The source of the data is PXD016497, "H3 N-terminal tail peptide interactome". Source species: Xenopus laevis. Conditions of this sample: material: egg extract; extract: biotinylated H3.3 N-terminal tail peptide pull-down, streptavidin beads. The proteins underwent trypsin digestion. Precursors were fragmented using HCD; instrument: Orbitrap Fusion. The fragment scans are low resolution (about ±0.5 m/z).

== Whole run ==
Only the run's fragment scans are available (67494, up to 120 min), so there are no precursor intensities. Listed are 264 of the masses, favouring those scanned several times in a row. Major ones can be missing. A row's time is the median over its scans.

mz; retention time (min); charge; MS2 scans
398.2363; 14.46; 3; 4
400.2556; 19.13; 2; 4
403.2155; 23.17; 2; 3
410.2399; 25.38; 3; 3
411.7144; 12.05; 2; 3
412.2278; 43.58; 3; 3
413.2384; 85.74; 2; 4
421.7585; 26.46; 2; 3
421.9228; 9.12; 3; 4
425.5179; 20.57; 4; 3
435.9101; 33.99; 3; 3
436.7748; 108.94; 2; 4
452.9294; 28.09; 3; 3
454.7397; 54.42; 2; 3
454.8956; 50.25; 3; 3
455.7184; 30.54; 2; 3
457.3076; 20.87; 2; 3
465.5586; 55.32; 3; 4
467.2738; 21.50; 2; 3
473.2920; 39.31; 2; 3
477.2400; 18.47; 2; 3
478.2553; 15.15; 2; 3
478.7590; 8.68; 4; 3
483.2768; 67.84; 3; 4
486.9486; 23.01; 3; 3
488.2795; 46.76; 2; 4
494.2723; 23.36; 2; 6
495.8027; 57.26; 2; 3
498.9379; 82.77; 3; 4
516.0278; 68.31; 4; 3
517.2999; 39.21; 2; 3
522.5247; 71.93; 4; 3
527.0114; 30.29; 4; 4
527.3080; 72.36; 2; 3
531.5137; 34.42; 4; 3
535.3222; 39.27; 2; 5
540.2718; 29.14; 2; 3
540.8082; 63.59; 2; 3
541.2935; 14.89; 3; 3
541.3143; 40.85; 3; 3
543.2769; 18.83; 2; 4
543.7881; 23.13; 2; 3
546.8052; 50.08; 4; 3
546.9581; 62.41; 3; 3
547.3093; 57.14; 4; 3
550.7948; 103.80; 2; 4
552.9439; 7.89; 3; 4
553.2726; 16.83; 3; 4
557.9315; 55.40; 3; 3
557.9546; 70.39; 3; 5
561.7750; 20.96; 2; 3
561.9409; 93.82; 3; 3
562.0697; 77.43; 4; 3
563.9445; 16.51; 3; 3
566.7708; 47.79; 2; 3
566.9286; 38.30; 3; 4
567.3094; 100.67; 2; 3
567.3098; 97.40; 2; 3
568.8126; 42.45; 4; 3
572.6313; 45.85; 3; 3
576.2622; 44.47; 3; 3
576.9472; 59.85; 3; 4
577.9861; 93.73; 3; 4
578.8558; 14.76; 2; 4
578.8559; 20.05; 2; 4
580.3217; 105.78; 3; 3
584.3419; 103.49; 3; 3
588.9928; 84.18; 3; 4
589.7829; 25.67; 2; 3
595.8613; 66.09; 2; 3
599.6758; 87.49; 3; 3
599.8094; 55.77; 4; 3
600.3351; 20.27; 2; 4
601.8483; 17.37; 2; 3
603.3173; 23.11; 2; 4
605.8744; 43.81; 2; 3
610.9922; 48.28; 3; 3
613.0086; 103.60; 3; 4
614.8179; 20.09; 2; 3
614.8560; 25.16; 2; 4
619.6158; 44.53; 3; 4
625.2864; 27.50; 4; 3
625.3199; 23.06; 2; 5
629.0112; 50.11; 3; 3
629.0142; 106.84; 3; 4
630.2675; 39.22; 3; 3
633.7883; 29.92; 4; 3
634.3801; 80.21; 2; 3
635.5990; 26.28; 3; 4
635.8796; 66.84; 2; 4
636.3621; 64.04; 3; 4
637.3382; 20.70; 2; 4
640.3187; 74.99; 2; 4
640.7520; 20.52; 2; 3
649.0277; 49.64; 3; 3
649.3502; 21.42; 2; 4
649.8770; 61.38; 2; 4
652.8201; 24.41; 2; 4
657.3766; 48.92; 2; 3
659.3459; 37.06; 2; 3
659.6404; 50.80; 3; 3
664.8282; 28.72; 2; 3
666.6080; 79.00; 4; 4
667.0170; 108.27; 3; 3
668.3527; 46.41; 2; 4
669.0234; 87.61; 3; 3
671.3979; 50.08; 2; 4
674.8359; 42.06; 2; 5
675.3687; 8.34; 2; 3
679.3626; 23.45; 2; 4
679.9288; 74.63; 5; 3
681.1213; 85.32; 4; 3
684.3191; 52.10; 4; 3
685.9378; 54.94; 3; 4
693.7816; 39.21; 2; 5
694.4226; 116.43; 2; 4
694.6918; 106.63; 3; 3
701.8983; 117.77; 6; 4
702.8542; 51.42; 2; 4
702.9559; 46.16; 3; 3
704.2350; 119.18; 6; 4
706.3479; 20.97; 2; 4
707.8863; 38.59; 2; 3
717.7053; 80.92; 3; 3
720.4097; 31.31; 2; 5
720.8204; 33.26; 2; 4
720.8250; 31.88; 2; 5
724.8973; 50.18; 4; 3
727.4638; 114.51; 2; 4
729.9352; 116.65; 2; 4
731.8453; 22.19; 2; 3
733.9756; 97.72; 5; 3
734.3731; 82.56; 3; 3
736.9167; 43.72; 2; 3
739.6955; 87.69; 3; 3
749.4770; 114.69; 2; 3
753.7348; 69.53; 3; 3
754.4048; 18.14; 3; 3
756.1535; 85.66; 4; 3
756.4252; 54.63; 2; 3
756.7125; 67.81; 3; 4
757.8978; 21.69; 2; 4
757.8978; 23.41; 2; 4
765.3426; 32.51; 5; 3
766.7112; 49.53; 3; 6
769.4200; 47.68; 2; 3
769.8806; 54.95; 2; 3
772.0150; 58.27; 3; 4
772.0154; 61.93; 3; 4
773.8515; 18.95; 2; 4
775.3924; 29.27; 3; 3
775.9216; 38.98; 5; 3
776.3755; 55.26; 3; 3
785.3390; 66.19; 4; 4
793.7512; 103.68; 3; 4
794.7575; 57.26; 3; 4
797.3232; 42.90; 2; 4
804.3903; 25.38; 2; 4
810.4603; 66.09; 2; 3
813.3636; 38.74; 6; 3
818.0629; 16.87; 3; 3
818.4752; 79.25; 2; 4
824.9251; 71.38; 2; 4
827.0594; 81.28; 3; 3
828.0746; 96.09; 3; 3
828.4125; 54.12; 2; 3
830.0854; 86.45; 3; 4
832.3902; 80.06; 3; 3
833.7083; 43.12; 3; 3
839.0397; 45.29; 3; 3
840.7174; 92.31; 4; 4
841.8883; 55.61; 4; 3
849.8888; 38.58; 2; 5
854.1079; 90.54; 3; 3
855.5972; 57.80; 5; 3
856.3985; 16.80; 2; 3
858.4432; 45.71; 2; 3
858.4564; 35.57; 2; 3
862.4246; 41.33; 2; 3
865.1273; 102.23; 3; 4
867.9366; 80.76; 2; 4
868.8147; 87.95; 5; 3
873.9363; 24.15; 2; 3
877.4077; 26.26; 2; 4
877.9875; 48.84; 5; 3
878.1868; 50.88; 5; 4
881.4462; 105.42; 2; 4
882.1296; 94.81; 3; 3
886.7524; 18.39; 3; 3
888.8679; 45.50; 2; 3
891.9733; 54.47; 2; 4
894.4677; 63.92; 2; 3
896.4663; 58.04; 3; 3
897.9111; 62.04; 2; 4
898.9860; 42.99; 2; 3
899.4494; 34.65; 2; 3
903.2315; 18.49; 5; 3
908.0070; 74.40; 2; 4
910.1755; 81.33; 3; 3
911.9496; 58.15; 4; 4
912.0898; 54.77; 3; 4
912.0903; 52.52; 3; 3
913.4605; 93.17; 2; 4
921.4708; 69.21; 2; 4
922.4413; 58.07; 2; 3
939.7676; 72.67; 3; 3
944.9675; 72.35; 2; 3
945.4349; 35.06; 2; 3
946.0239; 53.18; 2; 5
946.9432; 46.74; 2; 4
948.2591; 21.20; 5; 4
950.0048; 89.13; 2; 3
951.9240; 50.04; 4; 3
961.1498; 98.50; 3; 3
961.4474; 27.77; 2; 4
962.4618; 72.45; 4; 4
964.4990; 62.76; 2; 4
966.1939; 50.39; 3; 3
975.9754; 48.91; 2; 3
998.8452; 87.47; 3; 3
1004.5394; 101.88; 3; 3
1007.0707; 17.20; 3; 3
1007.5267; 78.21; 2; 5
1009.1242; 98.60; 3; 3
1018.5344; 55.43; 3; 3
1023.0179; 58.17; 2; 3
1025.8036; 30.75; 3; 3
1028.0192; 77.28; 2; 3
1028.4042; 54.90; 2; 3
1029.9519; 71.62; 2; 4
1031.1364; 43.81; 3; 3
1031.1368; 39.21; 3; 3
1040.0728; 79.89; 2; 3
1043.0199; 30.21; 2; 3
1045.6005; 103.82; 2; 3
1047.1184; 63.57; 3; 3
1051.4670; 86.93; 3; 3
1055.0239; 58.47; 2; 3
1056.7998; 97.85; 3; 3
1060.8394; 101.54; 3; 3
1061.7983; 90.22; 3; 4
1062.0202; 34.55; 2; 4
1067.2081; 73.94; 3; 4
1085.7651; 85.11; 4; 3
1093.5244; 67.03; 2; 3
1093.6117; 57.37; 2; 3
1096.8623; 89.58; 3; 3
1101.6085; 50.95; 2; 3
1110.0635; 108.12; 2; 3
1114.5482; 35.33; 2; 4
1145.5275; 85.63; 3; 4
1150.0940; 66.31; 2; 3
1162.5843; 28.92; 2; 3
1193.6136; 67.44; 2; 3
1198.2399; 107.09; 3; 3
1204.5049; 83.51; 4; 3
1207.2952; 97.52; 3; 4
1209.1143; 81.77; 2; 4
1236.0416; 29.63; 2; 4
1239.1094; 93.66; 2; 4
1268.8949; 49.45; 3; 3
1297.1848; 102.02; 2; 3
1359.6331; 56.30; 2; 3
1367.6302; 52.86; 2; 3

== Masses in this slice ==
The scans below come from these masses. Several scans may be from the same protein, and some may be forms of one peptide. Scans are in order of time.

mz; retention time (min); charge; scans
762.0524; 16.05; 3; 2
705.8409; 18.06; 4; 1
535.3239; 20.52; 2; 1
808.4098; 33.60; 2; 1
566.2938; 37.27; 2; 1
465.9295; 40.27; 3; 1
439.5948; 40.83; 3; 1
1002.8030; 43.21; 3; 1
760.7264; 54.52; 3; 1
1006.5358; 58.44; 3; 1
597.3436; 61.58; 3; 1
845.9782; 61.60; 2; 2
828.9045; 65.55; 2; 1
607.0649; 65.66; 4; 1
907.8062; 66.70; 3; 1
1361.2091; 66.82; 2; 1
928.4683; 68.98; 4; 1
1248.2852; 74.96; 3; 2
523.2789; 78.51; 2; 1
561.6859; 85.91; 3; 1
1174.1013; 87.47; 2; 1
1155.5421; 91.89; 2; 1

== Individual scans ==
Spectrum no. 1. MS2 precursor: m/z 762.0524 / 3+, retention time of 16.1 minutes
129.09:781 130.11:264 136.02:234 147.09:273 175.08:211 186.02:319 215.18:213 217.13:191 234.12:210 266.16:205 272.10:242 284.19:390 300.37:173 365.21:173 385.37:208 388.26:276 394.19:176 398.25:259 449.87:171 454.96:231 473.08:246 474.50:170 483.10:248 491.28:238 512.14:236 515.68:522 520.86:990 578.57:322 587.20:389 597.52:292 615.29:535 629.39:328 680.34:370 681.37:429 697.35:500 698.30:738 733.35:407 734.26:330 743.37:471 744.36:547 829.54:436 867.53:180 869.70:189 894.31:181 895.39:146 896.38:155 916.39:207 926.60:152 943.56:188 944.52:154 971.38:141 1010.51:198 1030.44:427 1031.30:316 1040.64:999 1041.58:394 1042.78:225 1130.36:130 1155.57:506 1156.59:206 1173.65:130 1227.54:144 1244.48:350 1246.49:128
Peak identities: {"y9+": 1040.64, "y9++": 520.86, "b10++": 515.68, "y10+": 1155.57, "y7+": 829.54, "b10+": 1030.44, "y9+ isotope": 1041.58, "b12+": 1244.48, "y5+": 629.39, "y10++": 578.57, "b10+ isotope": 1031.30, "y3+": 388.26, "y1+": 147.09, "b9+": 916.39, "y10+ isotope": 1156.59, "y8+": 943.56, "b8++": 394.19, "y8-NH3+": 926.60, "b12-NH3+": 1227.54}
Top hit: AGKENAESENVDPNAELKLQK
Certainty: 0.99
Competing matches: nothing close
Source protein: Protein B4-like (h1-8.L, A0A1L8GPI9)

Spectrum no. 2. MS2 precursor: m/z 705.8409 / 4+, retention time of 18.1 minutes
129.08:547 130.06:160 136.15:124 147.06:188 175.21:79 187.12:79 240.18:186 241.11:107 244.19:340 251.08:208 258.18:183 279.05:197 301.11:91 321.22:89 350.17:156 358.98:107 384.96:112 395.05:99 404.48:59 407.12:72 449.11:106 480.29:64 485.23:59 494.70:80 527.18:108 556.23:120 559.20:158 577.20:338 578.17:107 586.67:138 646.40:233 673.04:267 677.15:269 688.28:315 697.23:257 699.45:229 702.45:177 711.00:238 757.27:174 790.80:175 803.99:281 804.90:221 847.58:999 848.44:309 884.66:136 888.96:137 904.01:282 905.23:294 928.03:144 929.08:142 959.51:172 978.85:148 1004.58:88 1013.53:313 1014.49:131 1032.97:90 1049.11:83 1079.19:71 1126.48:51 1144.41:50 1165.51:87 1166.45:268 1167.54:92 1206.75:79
Peak identities: {"y17++": 847.58, "y1-H2O+ or b2++": 129.08, "b10+": 1013.53, "y18++": 904.01, "y16++": 803.99, "y7+": 677.15, "y14++": 711.00, "y13++ or y19+++": 646.40, "y1+": 147.06, "b2-NH3+": 240.18, "y19-H2O++": 959.51, "b10+ isotope": 1014.49, "b5+": 556.23, "b8++": 407.12, "b4+": 485.23, "b11+": 1126.48, "b23++": 1144.41}
Top hit: KQPMAVTGAEISGEEGGDKEQSGGSLEK selected as M+1
Certainty: 0.99
Competing matches: nothing close
Source protein: THUMP domain-containing protein (thumpd3.L, A0A974D7M1)

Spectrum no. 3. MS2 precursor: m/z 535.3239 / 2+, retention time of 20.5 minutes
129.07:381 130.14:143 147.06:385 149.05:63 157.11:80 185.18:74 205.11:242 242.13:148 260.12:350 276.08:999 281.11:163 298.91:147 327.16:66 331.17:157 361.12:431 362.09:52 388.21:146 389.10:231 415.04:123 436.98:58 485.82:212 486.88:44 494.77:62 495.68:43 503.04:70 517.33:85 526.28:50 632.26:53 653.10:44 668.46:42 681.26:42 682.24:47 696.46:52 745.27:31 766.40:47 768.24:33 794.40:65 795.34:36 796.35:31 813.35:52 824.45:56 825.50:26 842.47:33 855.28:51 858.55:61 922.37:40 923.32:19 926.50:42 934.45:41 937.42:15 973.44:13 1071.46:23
Peak identities: {"a3+": 361.12, "y1+": 147.06, "y1-H2O+": 129.07, "b3+": 389.10, "y3+": 388.21, "prec-H2O++": 526.28, "b6+": 682.24, "y6+": 681.26}
Top hit: KYPPPVIQK
Certainty: 0.95
Competing matches: nothing close
Source protein: protein moonraker (KIAA0753.S, A0A1L8H630)

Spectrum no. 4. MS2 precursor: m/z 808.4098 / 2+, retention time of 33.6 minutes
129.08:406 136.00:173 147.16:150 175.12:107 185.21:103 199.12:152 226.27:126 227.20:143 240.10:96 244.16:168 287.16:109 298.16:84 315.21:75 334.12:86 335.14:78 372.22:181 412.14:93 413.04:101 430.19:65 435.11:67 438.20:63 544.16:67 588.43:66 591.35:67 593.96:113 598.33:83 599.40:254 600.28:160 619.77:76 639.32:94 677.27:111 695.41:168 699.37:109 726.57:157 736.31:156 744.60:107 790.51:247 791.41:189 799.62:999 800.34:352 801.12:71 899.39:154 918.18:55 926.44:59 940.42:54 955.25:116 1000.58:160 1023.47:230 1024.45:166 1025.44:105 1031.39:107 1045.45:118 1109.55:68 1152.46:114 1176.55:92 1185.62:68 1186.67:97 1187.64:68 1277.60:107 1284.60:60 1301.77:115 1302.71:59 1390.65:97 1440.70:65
Peak identities: {"prec-H2O++": 799.62, "y1-H2O+": 129.08, "prec-NH3++": 800.34, "y3+": 372.22, "y8+": 1000.58, "y7+": 899.39, "y1+": 147.16, "y10+": 1301.77, "y9++": 593.96, "a2+": 287.16, "b5-H2O+": 699.37, "y11++": 744.60, "b3-NH3+": 413.04, "y9+": 1186.67, "b3-H2O+": 412.14, "b2-NH3+": 298.16, "b4-H2O+": 598.33, "b2+": 315.21, "y9+ isotope": 1187.64, "b3+": 430.19, "y10-NH3+": 1284.60, "y10+ isotope": 1302.71}
Top hit: QWDWTQGRWPKK
Certainty: 0.90
Competing matches: QWDWTQGRWKPK [0.10]
Source protein: Large ribosomal subunit protein uL22 (rpl17.L, Q7ZY53)

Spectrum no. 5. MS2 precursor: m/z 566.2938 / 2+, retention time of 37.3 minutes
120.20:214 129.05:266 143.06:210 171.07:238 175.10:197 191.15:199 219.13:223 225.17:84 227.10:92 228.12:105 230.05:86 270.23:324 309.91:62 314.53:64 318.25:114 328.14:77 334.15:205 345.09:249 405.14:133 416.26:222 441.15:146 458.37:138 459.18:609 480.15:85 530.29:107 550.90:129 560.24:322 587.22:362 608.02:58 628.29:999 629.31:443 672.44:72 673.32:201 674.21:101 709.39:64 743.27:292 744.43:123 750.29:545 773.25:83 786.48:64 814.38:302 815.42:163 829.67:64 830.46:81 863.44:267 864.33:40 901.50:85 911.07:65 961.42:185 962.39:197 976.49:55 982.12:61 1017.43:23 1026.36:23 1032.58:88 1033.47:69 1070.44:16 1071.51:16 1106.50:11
Peak identities: {"y5+": 628.29, "y5+ isotope": 629.31, "y7+": 814.38, "y6+": 743.27, "b2+": 171.07, "y3+": 416.26, "a2+": 143.06, "y1+": 175.10, "y8+": 961.42, "y7+ isotope": 815.42, "y6+ isotope": 744.43, "b3+": 318.25, "y9+": 1032.58, "y9+ isotope": 1033.47, "y5++": 314.53}
Top hit: VAFADPDIQR
Certainty: 0.99
Competing matches: nothing close
Source protein: Cytoplasmic 60S subunit biogenesis factor ZNF622 (znf622.L, A0A8J1KV82)

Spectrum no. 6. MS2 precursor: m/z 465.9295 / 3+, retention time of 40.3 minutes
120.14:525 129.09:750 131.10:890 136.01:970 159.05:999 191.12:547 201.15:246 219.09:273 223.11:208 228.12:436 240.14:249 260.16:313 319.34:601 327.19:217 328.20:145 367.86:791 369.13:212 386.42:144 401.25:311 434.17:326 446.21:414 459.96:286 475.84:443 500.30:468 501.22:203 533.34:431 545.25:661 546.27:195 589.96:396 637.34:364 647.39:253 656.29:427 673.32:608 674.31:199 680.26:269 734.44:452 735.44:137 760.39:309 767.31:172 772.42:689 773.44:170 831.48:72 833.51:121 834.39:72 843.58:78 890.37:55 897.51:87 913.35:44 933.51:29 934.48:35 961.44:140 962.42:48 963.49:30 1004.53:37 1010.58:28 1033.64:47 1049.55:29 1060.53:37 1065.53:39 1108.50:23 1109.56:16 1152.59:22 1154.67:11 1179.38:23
Peak identities: {"imm. Y": 136.01, "y6++": 367.86, "y5++": 319.34, "y4+": 500.30, "y6+": 734.44, "y5+": 637.34, "y3+": 401.25, "prec-H2O+++": 459.96, "b2-NH3+": 240.14, "y3++": 201.15, "b3-NH3+": 369.13, "y4+ isotope": 501.22, "y6+ isotope": 735.44, "y7+": 897.51, "y8+": 1010.58, "b9+": 1108.50, "b9+ isotope": 1109.56}
Top hit: QQEIYPHVLLR
Certainty: 0.99
Competing matches: nothing close
Source protein: HAUS augmin like complex subunit 4 L homeolog (haus4.L, Q4V7I1)

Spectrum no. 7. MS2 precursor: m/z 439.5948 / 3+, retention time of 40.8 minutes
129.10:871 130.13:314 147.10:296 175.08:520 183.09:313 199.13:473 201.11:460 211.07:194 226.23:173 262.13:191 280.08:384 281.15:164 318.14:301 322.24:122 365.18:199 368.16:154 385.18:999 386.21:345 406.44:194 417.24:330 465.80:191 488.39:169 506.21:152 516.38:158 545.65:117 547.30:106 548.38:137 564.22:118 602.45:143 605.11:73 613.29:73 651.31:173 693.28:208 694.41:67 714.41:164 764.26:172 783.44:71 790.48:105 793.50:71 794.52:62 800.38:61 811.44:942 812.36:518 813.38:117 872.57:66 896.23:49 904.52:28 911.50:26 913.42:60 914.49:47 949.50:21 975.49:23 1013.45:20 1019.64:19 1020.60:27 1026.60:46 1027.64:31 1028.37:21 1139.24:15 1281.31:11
Peak identities: {"y3+": 385.18, "y7+": 811.44, "y1+": 175.08, "y7+ isotope": 812.36, "a2+": 199.13, "b3-H2O+": 280.08, "y3+ isotope": 386.21, "y7++": 406.44, "y8-H2O++": 465.80, "b5-H2O+": 488.39, "y6+": 714.41, "y3-NH3+": 368.16, "b5+": 506.21, "y11++": 602.45, "y10++": 545.65, "y5+": 613.29, "y7-H2O+": 793.50, "y9+": 1019.64}
Top hit: ILAAHPTLDPLR
Certainty: 0.99
Competing matches: nothing close
Source protein: Protein B4-like (h1-8.L, A0A1L8GPI9)

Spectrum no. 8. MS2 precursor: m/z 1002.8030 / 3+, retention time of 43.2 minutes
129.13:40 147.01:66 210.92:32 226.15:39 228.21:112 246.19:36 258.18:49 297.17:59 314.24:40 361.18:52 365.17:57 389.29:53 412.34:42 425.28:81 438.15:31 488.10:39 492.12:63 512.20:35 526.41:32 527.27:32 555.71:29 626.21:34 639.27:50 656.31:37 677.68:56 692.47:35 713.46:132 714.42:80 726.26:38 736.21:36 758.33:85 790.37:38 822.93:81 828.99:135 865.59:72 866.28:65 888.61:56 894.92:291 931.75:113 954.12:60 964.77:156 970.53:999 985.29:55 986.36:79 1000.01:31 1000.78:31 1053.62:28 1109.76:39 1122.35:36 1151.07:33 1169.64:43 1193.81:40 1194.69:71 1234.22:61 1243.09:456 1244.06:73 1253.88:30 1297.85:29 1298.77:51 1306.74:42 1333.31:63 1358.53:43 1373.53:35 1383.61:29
Peak identities: -
Top hit: not identified

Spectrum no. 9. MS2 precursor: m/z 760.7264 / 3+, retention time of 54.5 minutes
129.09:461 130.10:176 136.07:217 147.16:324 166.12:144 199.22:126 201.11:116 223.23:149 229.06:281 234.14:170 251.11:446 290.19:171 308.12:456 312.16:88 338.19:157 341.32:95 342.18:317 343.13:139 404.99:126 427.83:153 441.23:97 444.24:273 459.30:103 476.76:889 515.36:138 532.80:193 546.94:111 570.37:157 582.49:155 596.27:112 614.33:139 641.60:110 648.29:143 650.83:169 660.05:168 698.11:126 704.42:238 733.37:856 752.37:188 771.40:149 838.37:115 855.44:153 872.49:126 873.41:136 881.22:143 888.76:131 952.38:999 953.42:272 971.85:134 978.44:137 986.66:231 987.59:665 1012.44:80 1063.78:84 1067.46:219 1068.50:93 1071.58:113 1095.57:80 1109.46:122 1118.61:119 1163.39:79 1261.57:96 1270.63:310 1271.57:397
Peak identities: {"y1-H2O+": 129.09, "b3+": 308.12, "y1+": 147.16, "y9+": 986.66, "b20++": 1067.46, "b10++": 532.80, "b3-H2O+": 290.19, "b18+++": 650.83, "y5-NH3+": 570.37, "b11++": 582.49, "y8-NH3+": 855.44, "y7+": 771.40, "y3++": 166.12, "y16++": 881.22, "b12++": 648.29, "y8+": 872.49, "y4+": 459.30, "y4-H2O+": 441.23, "b11+": 1163.39}
Top hit: GLHPDSVDKDVMNTAIQQAIK
Certainty: 0.99
Competing matches: nothing close
Source protein: Cytoplasmic 60S subunit biogenesis factor ZNF622 (znf622.L, A0A8J1KV82)

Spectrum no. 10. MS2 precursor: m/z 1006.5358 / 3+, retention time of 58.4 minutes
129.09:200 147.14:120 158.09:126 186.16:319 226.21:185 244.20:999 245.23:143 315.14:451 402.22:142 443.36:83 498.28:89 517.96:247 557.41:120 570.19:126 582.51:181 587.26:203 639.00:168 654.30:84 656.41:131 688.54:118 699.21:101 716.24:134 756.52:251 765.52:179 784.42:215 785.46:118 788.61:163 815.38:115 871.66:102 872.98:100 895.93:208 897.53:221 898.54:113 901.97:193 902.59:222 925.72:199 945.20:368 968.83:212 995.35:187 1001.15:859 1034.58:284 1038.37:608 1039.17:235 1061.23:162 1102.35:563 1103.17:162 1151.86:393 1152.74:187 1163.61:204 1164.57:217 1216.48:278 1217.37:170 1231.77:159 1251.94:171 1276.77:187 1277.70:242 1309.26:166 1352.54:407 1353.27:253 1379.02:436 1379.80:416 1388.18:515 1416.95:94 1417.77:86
Peak identities: {"y2+": 244.20, "y19++": 1038.37, "y20++": 1102.35, "b26++": 1388.18, "y3+ or b3+": 315.14, "y25++ or b25++": 1352.54, "y21++": 1151.86, "y26+++": 945.20, "b2+": 186.16, "y9+": 1034.58, "y22++": 1216.48, "b15-H2O++": 756.52, "y9++": 517.96, "y8+": 897.53, "y7+": 784.42, "y27+++": 968.83, "y10+": 1163.61, "b6+": 587.26, "y1-H2O+": 129.09, "b26+++": 925.72, "y25+++ or b25+++": 901.97, "y11+": 1276.77, "y2-H2O+": 226.21, "y10++": 582.51, "b15++": 765.52, "y23++": 1251.94, "y11++": 639.00, "y14++": 788.61, "b20++": 1061.23, "b4+": 402.22, "b7+": 716.24, "y6+": 656.41, "a2+ or y3++": 158.09, "b6-NH3+": 570.19, "y5+ or b11++": 557.41, "y1+": 147.14, "y7+ isotope": 785.46, "y12++": 688.54, "b8+": 815.38, "y8+ isotope": 898.54, "b17++": 871.66, "b7-NH3+": 699.21, "y24+++": 872.98, "y26++": 1416.95, "y4+": 443.36}
Top hit: NAESNAEVKGLDVDSLVIEHIQVNKAPK
Certainty: 0.99
Competing matches: nothing close
Source protein: Large ribosomal subunit protein uL22 (rpl17.L, Q7ZY53)

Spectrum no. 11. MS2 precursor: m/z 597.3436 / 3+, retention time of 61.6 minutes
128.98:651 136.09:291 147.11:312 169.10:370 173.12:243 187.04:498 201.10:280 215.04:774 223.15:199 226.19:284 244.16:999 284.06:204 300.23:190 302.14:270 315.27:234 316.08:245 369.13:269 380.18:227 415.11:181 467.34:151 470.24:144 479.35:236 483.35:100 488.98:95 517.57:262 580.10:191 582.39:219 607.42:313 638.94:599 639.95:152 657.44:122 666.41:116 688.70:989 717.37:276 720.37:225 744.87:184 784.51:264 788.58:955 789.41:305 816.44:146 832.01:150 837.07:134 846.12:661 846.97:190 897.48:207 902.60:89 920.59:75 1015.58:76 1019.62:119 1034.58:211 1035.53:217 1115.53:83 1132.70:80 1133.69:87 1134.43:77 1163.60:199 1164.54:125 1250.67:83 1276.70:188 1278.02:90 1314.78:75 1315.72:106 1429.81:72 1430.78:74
Relative to scan 10, this peptide measures about 1227.58 Da lighter. Recurring here: scan 10's y8+, y9+, y10+, y10++, y11+, y11++, y12++ and y14++.
Peak identities: {"y2+": 244.16, "y12++": 688.70, "y14++": 788.58, "b2+": 215.04, "y15++": 846.12, "y11++": 638.94, "a2+": 187.04, "y1+": 147.11, "y2-H2O+": 226.19, "b3+": 302.14, "y7+": 784.51, "y3+": 315.27, "y10++": 582.39, "y9+": 1034.58, "y8+": 897.48, "b3-H2O+": 284.06, "y10+": 1163.60, "y8+++": 300.23, "y11+": 1276.70, "y13++": 744.87, "b4+": 415.11, "y15-H2O++": 837.07, "y10+ isotope": 1164.54, "b10+": 1134.43}
Top hit: VDSLVIEHIQVNKAPK
Certainty: 0.99
Competing matches: nothing close
Source protein: Large ribosomal subunit protein uL22 (rpl17.L, Q7ZY53)

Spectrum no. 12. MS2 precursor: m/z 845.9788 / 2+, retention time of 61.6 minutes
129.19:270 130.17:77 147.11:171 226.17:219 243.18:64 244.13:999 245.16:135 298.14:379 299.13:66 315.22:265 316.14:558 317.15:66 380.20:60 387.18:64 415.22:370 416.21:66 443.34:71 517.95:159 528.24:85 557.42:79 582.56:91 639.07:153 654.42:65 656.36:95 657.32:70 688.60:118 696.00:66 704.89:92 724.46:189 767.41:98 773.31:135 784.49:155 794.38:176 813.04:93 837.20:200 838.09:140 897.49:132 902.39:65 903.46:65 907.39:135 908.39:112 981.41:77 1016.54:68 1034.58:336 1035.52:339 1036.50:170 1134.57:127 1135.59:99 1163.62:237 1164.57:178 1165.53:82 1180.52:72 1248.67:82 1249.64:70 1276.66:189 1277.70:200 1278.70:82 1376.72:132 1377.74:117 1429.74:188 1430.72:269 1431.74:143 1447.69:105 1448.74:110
Compared with scan 11, this peptide measures about 99.07 Da lighter. Shared peaks include that scan's y7+, y8+, y9+, y10+, y10++, y11+, y11++ and y12++. Shifted by that mass: scan 11's b4+ to 316.14 (b3+ here), b10+ to 1035.52 (b9+ here).
Peak identities: {"y2+": 244.13, "b3+": 316.14, "b3-H2O+": 298.14, "b4+": 415.22, "b9+": 1035.52, "y9+": 1034.58, "b13-NH3+": 1430.72, "y3+": 315.22, "y10+": 1163.62, "y2-H2O+": 226.17, "prec-H2O++": 837.20, "y11+": 1276.66, "b13++": 724.46, "b13-H2O+": 1429.74, "y10+ isotope": 1164.57, "b7+": 794.38, "y1+": 147.11, "b9+ isotope": 1036.50, "y9++": 517.95, "y7+": 784.49, "y11++": 639.07, "b13-NH3+ isotope": 1431.74, "b8+": 907.39, "y8+": 897.49, "b12+": 1376.72, "b10+": 1134.57, "y12++": 688.60, "b12+ isotope": 1377.74, "b13+ isotope": 1448.74, "b13+": 1447.69, "b10+ isotope": 1135.59, "y7-NH3+": 767.41, "y6+": 656.36, "y10++": 582.56, "b5+": 528.24, "b11+": 1248.67, "y5+": 557.42, "y4+": 443.34, "b11+ isotope": 1249.64, "b6+": 657.32, "y9-H2O+": 1016.54, "b4+ isotope": 416.21, "a4+": 387.18}
Top hit: DSLVIEHIQVNKAPK
Certainty: 0.99
Competing matches: nothing close
Source protein: Large ribosomal subunit protein uL22 (rpl17.L, Q7ZY53)

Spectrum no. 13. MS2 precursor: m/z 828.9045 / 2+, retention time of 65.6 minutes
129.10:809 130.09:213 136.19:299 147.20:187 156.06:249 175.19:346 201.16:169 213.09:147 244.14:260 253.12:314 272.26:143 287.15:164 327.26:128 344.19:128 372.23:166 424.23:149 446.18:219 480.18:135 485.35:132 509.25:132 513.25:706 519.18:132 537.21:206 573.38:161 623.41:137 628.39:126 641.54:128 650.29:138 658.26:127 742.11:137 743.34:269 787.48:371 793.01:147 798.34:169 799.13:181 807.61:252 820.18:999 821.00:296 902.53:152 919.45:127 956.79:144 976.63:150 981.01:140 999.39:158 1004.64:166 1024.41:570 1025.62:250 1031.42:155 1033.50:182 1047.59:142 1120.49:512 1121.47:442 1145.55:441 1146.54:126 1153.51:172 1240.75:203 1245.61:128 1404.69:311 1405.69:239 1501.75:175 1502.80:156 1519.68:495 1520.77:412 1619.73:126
Peak identities: {"prec-H2O++": 820.18, "y10+": 1120.49, "y14+": 1519.68, "y10+ isotope": 1121.47, "y14+ isotope": 1520.77, "y7+": 787.48, "y1+": 175.19, "b2+": 253.12, "y13+": 1404.69, "y13+ isotope": 1405.69, "y4+": 446.18, "b5+": 537.21, "y9+": 1033.50, "y14-H2O+": 1501.75, "b9+": 999.39, "y14-H2O+ isotope": 1502.80, "y8+": 902.53, "b4+": 424.23, "a5+": 509.25, "b5-H2O+": 519.18, "y6+": 658.26}
Top hit: HN[Deamidated]GNISMDEVISIAR
Certainty: 0.99
Competing matches: nothing close
Source protein: Large ribosomal subunit protein uL11 (rpl12.L, A0A8J0TIB3)

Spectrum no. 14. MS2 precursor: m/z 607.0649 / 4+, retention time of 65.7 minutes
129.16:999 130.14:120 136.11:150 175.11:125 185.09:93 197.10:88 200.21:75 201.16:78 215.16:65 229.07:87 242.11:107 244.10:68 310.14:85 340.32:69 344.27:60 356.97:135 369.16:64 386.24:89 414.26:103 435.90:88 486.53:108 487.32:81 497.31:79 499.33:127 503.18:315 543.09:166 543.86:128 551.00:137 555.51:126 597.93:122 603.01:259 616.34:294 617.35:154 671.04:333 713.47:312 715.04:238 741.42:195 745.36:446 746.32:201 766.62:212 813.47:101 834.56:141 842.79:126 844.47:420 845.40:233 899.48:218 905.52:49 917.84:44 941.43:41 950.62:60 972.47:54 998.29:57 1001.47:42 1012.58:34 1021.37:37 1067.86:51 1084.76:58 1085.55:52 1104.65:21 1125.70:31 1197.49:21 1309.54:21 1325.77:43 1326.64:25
Peak identities: -
Top hit: no reliable match

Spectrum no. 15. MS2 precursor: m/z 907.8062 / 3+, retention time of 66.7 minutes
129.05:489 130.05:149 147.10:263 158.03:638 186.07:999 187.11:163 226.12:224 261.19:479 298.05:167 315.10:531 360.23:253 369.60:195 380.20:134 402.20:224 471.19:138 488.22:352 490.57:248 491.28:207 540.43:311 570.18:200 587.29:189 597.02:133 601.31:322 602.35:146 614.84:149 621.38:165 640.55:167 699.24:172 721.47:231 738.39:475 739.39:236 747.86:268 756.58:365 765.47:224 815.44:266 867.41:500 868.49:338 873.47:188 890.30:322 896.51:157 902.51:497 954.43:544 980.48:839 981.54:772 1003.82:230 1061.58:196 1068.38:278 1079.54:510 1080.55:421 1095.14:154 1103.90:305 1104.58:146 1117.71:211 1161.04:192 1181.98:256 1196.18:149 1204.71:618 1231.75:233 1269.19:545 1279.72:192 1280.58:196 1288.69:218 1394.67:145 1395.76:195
Relative to scan 10, this peptide measures about 296.19 Da lighter. Shared peaks include that scan's b2+, b4+, b6+, b15++ and y1+. Moved by the same mass, divided by the ion's charge: that scan's y6+ to 360.23 (y3+ here), y7+ to 488.22 (y4+ here), y8+ to 601.31 (y5+ here), y9+ to 738.39 (y6+ here), y9++ to 369.60 (y6++ here).
Peak identities: {"b2+": 186.07, "y8+": 980.48, "a2+": 158.03, "y17++": 954.43, "b3+": 315.10, "y9+": 1079.54, "y7+": 867.41, "y1-H2O+": 129.05, "y2+": 261.19, "y6+": 738.39, "y9+ isotope": 1080.55, "y4+": 488.22, "y7+ isotope": 868.49, "y5+": 601.31, "y16++": 890.30, "y9++": 540.43, "y20++": 1103.90, "y19++": 1068.38, "y13++": 747.86, "y1+": 147.10, "b22++": 1181.98, "y3+": 360.23, "y6+ isotope": 739.39, "y18++": 1003.82, "b4+": 402.20, "b15++": 765.47, "b21++": 1117.71, "b6-NH3+": 570.18, "y6++": 369.60, "y21++": 1161.04, "y11+": 1279.72, "b6+": 587.29, "b7-NH3+": 699.24, "b3-NH3+": 298.05, "y11++": 640.55, "b12++": 614.84, "y5+ isotope": 602.35, "y12+": 1394.67, "y4-NH3+": 471.19, "y10++": 597.02}
Top hit: NAESNAEVKGLDVDSLVIEHIQVNK
Certainty: 0.99
Competing matches: nothing close
Source protein: Large ribosomal subunit protein uL22 (rpl17.L, Q7ZY53)

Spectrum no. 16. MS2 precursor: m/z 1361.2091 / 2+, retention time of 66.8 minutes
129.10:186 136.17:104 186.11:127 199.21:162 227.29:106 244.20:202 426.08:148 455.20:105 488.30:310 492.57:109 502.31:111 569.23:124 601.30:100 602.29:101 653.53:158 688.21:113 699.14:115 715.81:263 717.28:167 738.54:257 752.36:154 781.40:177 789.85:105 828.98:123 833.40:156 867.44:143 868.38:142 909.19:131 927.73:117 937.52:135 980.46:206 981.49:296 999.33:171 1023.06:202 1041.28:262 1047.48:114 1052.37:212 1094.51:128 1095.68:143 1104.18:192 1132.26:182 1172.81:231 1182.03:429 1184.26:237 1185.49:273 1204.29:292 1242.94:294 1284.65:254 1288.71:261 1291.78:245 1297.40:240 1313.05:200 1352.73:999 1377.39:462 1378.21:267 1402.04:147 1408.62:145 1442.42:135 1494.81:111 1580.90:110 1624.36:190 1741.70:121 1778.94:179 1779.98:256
Same neutral mass as scan 15, in a different charge state and at about the same time. Shared peaks include scan 15's b2+, b22++, y4+, y5+, y6+, y7+ and y8+.
Peak identities: {"b22++": 1182.03, "y4+": 488.30, "y22++": 1204.29, "y6+": 738.54, "y8+": 980.46, "y2-NH3+": 244.20, "y1-H2O+": 129.10, "y16+": 1778.94, "b11-H2O+": 1095.68, "y7+": 867.44, "b2+": 186.11, "b6-H2O+": 569.23, "b17+": 1741.70, "b7-NH3+": 699.14, "a7+": 688.21, "y5+": 601.30}
Top hit: NAESNAEVKGLDVDSLVIEHIQVNK
Certainty: 0.90
Competing matches: nothing close
Source protein: Large ribosomal subunit protein uL22 (rpl17.L, Q7ZY53)

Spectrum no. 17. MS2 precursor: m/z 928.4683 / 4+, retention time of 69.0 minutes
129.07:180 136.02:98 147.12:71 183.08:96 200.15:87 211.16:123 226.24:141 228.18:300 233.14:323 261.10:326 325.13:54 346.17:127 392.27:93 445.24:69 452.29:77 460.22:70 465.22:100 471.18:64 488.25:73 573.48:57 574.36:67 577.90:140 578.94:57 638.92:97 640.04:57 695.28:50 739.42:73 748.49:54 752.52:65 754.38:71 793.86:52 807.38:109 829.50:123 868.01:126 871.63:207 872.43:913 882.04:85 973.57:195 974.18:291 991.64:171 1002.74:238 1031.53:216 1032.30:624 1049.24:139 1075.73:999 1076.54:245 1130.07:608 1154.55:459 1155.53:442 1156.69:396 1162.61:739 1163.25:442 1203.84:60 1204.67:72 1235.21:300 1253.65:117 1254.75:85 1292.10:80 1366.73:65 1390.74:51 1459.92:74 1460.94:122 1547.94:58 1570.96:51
Peak identities: {"b8-H2O+": 872.43, "y10+": 1154.55, "b2+": 228.18, "y26+++": 1002.74, "y27+++": 1031.53, "y25+++": 973.57, "y1-H2O+": 129.07, "y17++": 991.64, "y10++": 577.90, "y3+": 346.17, "b2-NH3+": 211.16, "y11+": 1253.65, "y8++": 465.22, "imm. Y": 136.02, "a2+": 200.15, "y11+ isotope": 1254.75, "y25++": 1459.92, "b4+": 488.25, "y1+": 147.12, "a4+": 460.22, "y4+": 445.24, "y5+": 574.36, "y12+": 1366.73, "b13++": 752.52, "b4-NH3+": 471.18, "b3+": 325.13}
Top hit: INPYMSSPCHIEMILTEKEQIVPKPEEEVAQK
Certainty: 0.99
Competing matches: nothing close
Source protein: Large ribosomal subunit protein uL22 (rpl17.L, Q7ZY53)

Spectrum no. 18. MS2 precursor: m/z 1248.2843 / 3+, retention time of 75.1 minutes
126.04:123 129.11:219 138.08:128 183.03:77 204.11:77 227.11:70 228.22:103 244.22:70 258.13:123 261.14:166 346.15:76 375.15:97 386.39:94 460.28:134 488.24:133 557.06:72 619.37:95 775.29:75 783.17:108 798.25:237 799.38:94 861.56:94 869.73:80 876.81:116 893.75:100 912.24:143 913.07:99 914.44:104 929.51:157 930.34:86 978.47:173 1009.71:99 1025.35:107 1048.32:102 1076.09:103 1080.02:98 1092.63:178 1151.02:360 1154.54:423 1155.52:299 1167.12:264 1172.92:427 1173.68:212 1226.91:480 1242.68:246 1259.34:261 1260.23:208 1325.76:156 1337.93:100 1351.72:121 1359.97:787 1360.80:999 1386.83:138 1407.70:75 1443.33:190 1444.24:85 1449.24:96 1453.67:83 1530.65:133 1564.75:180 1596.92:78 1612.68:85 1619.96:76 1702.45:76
Against scan 17, the neutral mass is about 31.99 Da heavier. Recurring here: that scan's b2+, b4+, y3+ and y10+.
Peak identities: {"y30+++": 1172.92, "y10+": 1154.54, "b30-H2O+++": 1151.02, "y10+ isotope": 1155.52, "b11+": 1259.34, "y1-H2O+": 129.11, "b11+ isotope": 1260.23, "y8+": 929.51, "y23+++ or y8-NH3+": 912.24, "a4+": 460.28, "b4+": 488.24, "y2++": 138.08, "y2-NH3+": 258.13, "b2+": 228.22, "y18++": 1048.32, "y8+ isotope": 930.34, "y3+": 346.15, "b24++": 1407.70}
Top hit: INPYM[Oxidation]SSPCHIEM[Oxidation]ILTEKEQIVPKPEEEVAQK
Certainty: 0.85
Competing matches: nothing close
Source protein: Large ribosomal subunit protein uL22 (rpl17.L, Q7ZY53)

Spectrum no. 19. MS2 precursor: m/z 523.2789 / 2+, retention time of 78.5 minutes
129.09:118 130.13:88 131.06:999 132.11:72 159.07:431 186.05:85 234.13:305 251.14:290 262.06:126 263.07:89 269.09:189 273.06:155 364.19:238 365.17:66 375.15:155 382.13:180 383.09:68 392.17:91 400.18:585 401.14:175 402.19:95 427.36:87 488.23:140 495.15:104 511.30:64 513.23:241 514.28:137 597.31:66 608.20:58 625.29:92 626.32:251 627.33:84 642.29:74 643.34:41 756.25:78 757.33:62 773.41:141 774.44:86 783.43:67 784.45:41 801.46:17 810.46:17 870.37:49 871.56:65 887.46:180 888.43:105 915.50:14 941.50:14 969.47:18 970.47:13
Peak identities: {"a2+": 131.06, "y3+": 400.18, "b2+": 159.07, "y5+": 626.32, "y4+": 513.23, "y7+": 887.46, "y3-H2O+": 382.13, "y3+ isotope": 401.14, "b3+": 273.06, "y6+": 773.41, "y7+ isotope": 888.43, "a4+ or b7++": 392.17, "y2+": 263.07, "y6+ isotope": 774.44, "y5+ isotope": 627.33, "y1+": 132.11, "b7+": 783.43, "y7-NH3+": 870.37, "b7+ isotope": 784.45, "y8-NH3+": 941.50}
Top hit: SANFLLHML
Certainty: 0.99
Competing matches: nothing close
Source protein: Large ribosomal subunit protein uL22 (rpl17.L, Q7ZY53)

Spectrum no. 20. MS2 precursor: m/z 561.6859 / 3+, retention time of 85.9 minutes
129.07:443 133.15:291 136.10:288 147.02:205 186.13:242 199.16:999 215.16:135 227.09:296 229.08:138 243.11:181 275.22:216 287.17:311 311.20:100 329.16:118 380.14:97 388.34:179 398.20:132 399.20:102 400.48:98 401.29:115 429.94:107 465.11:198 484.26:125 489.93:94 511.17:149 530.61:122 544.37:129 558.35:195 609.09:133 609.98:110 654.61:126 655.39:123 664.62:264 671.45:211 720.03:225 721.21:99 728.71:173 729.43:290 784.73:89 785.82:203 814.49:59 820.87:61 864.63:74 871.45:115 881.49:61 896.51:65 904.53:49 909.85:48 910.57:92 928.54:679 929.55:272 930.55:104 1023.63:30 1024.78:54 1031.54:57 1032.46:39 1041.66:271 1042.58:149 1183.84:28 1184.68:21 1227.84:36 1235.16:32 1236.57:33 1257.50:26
Peak identities: {"a2+": 199.16, "y9+": 928.54, "y1-H2O+": 129.07, "b2+": 227.09, "y14++": 729.43, "y9+ isotope": 929.55, "y10+": 1041.66, "y13++": 664.62, "y14-H2O++": 720.03, "y2+": 275.22, "y6+": 671.45, "y1+": 147.02, "y15++": 785.82, "y9++": 465.11, "y5+": 558.35, "y3+": 388.34, "y10+ isotope": 1042.58, "y8+ or a9+": 871.45, "y9-H2O+": 910.57, "b9-H2O+": 881.49, "y10-H2O+": 1023.63}
Top hit: LLETGQLGSLLAVLKK
Certainty: 0.99
Competing matches: nothing close
Source protein: HEAT repeat-containing protein 6 (heatr6, Q7ZY56)

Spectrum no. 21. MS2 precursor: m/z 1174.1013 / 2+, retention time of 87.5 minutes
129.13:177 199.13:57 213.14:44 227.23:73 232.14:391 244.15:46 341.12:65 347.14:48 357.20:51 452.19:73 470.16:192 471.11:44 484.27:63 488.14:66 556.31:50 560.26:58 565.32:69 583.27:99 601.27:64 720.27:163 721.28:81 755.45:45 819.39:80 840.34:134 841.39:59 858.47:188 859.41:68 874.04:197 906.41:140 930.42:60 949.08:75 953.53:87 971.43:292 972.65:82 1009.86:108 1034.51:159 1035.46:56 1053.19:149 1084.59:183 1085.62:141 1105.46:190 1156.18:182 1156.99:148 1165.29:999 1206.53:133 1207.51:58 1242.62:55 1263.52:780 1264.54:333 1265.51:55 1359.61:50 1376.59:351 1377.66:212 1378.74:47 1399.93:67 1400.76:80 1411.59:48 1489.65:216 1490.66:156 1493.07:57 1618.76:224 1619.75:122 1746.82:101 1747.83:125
Peak identities: {"prec-H2O++": 1165.29, "y13+": 1263.52, "y2+": 232.14, "y14+": 1376.59, "y13+ isotope": 1264.54, "b9+": 971.43, "y16+": 1618.76, "y15+": 1489.65, "y14+ isotope": 1377.66, "y17++": 874.04, "b5-H2O+": 470.16, "y11+": 1105.46, "b8+": 858.47, "b10+": 1084.59, "y7+": 720.27, "y10+": 1034.51, "y15+ isotope": 1490.66, "y21++": 1053.19, "b10+ isotope": 1085.62, "y9+": 906.41, "b8-H2O+": 840.34, "y12+": 1206.53, "y17+ isotope": 1747.83, "y16+ isotope": 1619.75, "y20++": 1009.86, "y17+": 1746.82, "b6-H2O+": 583.27, "b9-H2O+": 953.53, "y7+ isotope": 721.28, "y8+": 819.39, "b8+ isotope": 859.41, "b5+": 488.14, "b6+": 601.27, "y18++": 930.42, "y5+": 560.26, "y12+ isotope": 1207.51, "y10+ isotope": 1035.46, "b12+": 1242.62, "y14-NH3+": 1359.61, "y3+": 347.14, "b5-H2O+ isotope": 471.11}
Top hit: ELSGTIKEILGTAQSVGCNVDGR
Certainty: 0.99
Competing matches: nothing close
Source protein: Large ribosomal subunit protein uL11 (rpl12.L, A0A8J0TIB3)

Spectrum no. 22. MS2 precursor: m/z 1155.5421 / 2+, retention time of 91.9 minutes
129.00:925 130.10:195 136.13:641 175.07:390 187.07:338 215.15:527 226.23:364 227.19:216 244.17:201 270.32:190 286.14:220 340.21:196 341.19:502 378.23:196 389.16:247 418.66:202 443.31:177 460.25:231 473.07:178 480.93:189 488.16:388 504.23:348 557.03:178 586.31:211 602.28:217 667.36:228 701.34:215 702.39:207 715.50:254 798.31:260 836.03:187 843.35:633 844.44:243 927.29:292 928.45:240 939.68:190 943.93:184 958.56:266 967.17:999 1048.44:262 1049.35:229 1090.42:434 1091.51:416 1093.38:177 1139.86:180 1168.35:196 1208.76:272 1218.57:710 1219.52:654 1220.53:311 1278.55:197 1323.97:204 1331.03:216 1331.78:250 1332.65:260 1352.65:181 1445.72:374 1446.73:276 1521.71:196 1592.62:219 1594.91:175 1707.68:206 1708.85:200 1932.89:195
Peak identities: {"y15++": 967.17, "y9+": 1218.57, "y9+ isotope": 1219.52, "imm. Y": 136.13, "b2+": 215.15, "y8+": 1090.42, "y1+": 175.07, "y11+": 1445.72, "y4+": 504.23, "a2+": 187.07, "y7+": 927.29, "y11+ isotope": 1446.73, "y16++": 1048.44, "y6+": 798.31, "y10+ isotope": 1332.65, "y10+": 1331.78, "y5+": 667.36, "y2-H2O+": 286.14, "y12+": 1592.62, "b6-NH3+": 701.34, "b5-NH3+": 586.31, "y13+": 1707.68, "y13+ isotope": 1708.85, "b3+": 378.23, "y15+": 1932.89}
Top hit: TLYPQDFNIQYEMYSIER
Certainty: 0.99
Competing matches: nothing close
Source protein: Integrator complex subunit 10 (ints10.L, A0A1L8HWD7)

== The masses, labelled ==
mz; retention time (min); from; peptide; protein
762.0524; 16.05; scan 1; AGKENAESENVDPNAELKLQK; h1-8.L
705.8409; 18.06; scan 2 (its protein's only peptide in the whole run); KQPMAVTGAEISGEEGGDKEQSGGSLEK selected as M+1; thumpd3.L (rests on one peptide)
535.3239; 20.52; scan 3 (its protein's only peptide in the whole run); KYPPPVIQK; protein moonraker (A0A1L8H630) (rests on one peptide)
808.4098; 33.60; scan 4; QWDWTQGRWPKK; rpl17.L
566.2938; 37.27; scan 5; VAFADPDIQR; znf622.L
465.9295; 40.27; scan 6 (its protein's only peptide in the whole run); QQEIYPHVLLR; haus4.L (rests on one peptide)
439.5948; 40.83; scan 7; ILAAHPTLDPLR; h1-8.L
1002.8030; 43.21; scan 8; unassigned; -
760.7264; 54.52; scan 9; GLHPDSVDKDVMNTAIQQAIK; znf622.L
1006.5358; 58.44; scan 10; NAESNAEVKGLDVDSLVIEHIQVNKAPK; rpl17.L
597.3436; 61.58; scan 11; VDSLVIEHIQVNKAPK; rpl17.L
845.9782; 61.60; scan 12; DSLVIEHIQVNKAPK; rpl17.L
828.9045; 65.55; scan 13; HN[Deamidated]GNISMDEVISIAR; rpl12.L
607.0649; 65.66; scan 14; unassigned; -
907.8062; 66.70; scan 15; NAESNAEVKGLDVDSLVIEHIQVNK; rpl17.L
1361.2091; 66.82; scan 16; NAESNAEVKGLDVDSLVIEHIQVNK; rpl17.L
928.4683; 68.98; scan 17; INPYMSSPCHIEMILTEKEQIVPKPEEEVAQK; rpl17.L
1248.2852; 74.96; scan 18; INPYM[Oxidation]SSPCHIEM[Oxidation]ILTEKEQIVPKPEEEVAQK; rpl17.L
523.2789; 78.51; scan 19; SANFLLHML; rpl17.L
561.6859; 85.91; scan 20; LLETGQLGSLLAVLKK; heatr6
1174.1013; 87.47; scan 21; ELSGTIKEILGTAQSVGCNVDGR; rpl12.L
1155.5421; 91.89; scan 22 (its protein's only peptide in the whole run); TLYPQDFNIQYEMYSIER; ints10.L (rests on one peptide)

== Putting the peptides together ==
- Scans 1 and 7: 2 peptides of Protein B4-like (h1-8.L, A0A1L8GPI9). These scans cover residues 66-77 and 121-141 of its 250 residues.
- Scans 4, 10, 11, 12, 15, 16, 17, 18 and 19: 7 peptides of Large ribosomal subunit protein uL22 (rpl17.L, Q7ZY53). These scans cover residues 78-98, 100-127 and 139-170 of its 187 residues.
- Scans 5 and 9: 2 peptides of Cytoplasmic 60S subunit biogenesis factor ZNF622 (znf622.L, A0A8J1KV82). These scans cover residues 14-23 and 120-140 of its 470 residues.
- Scans 13 and 21: 2 peptides of Large ribosomal subunit protein uL11 (rpl12.L, A0A8J0TIB3). These scans cover residues 100-114 and 124-146 of its 165 residues.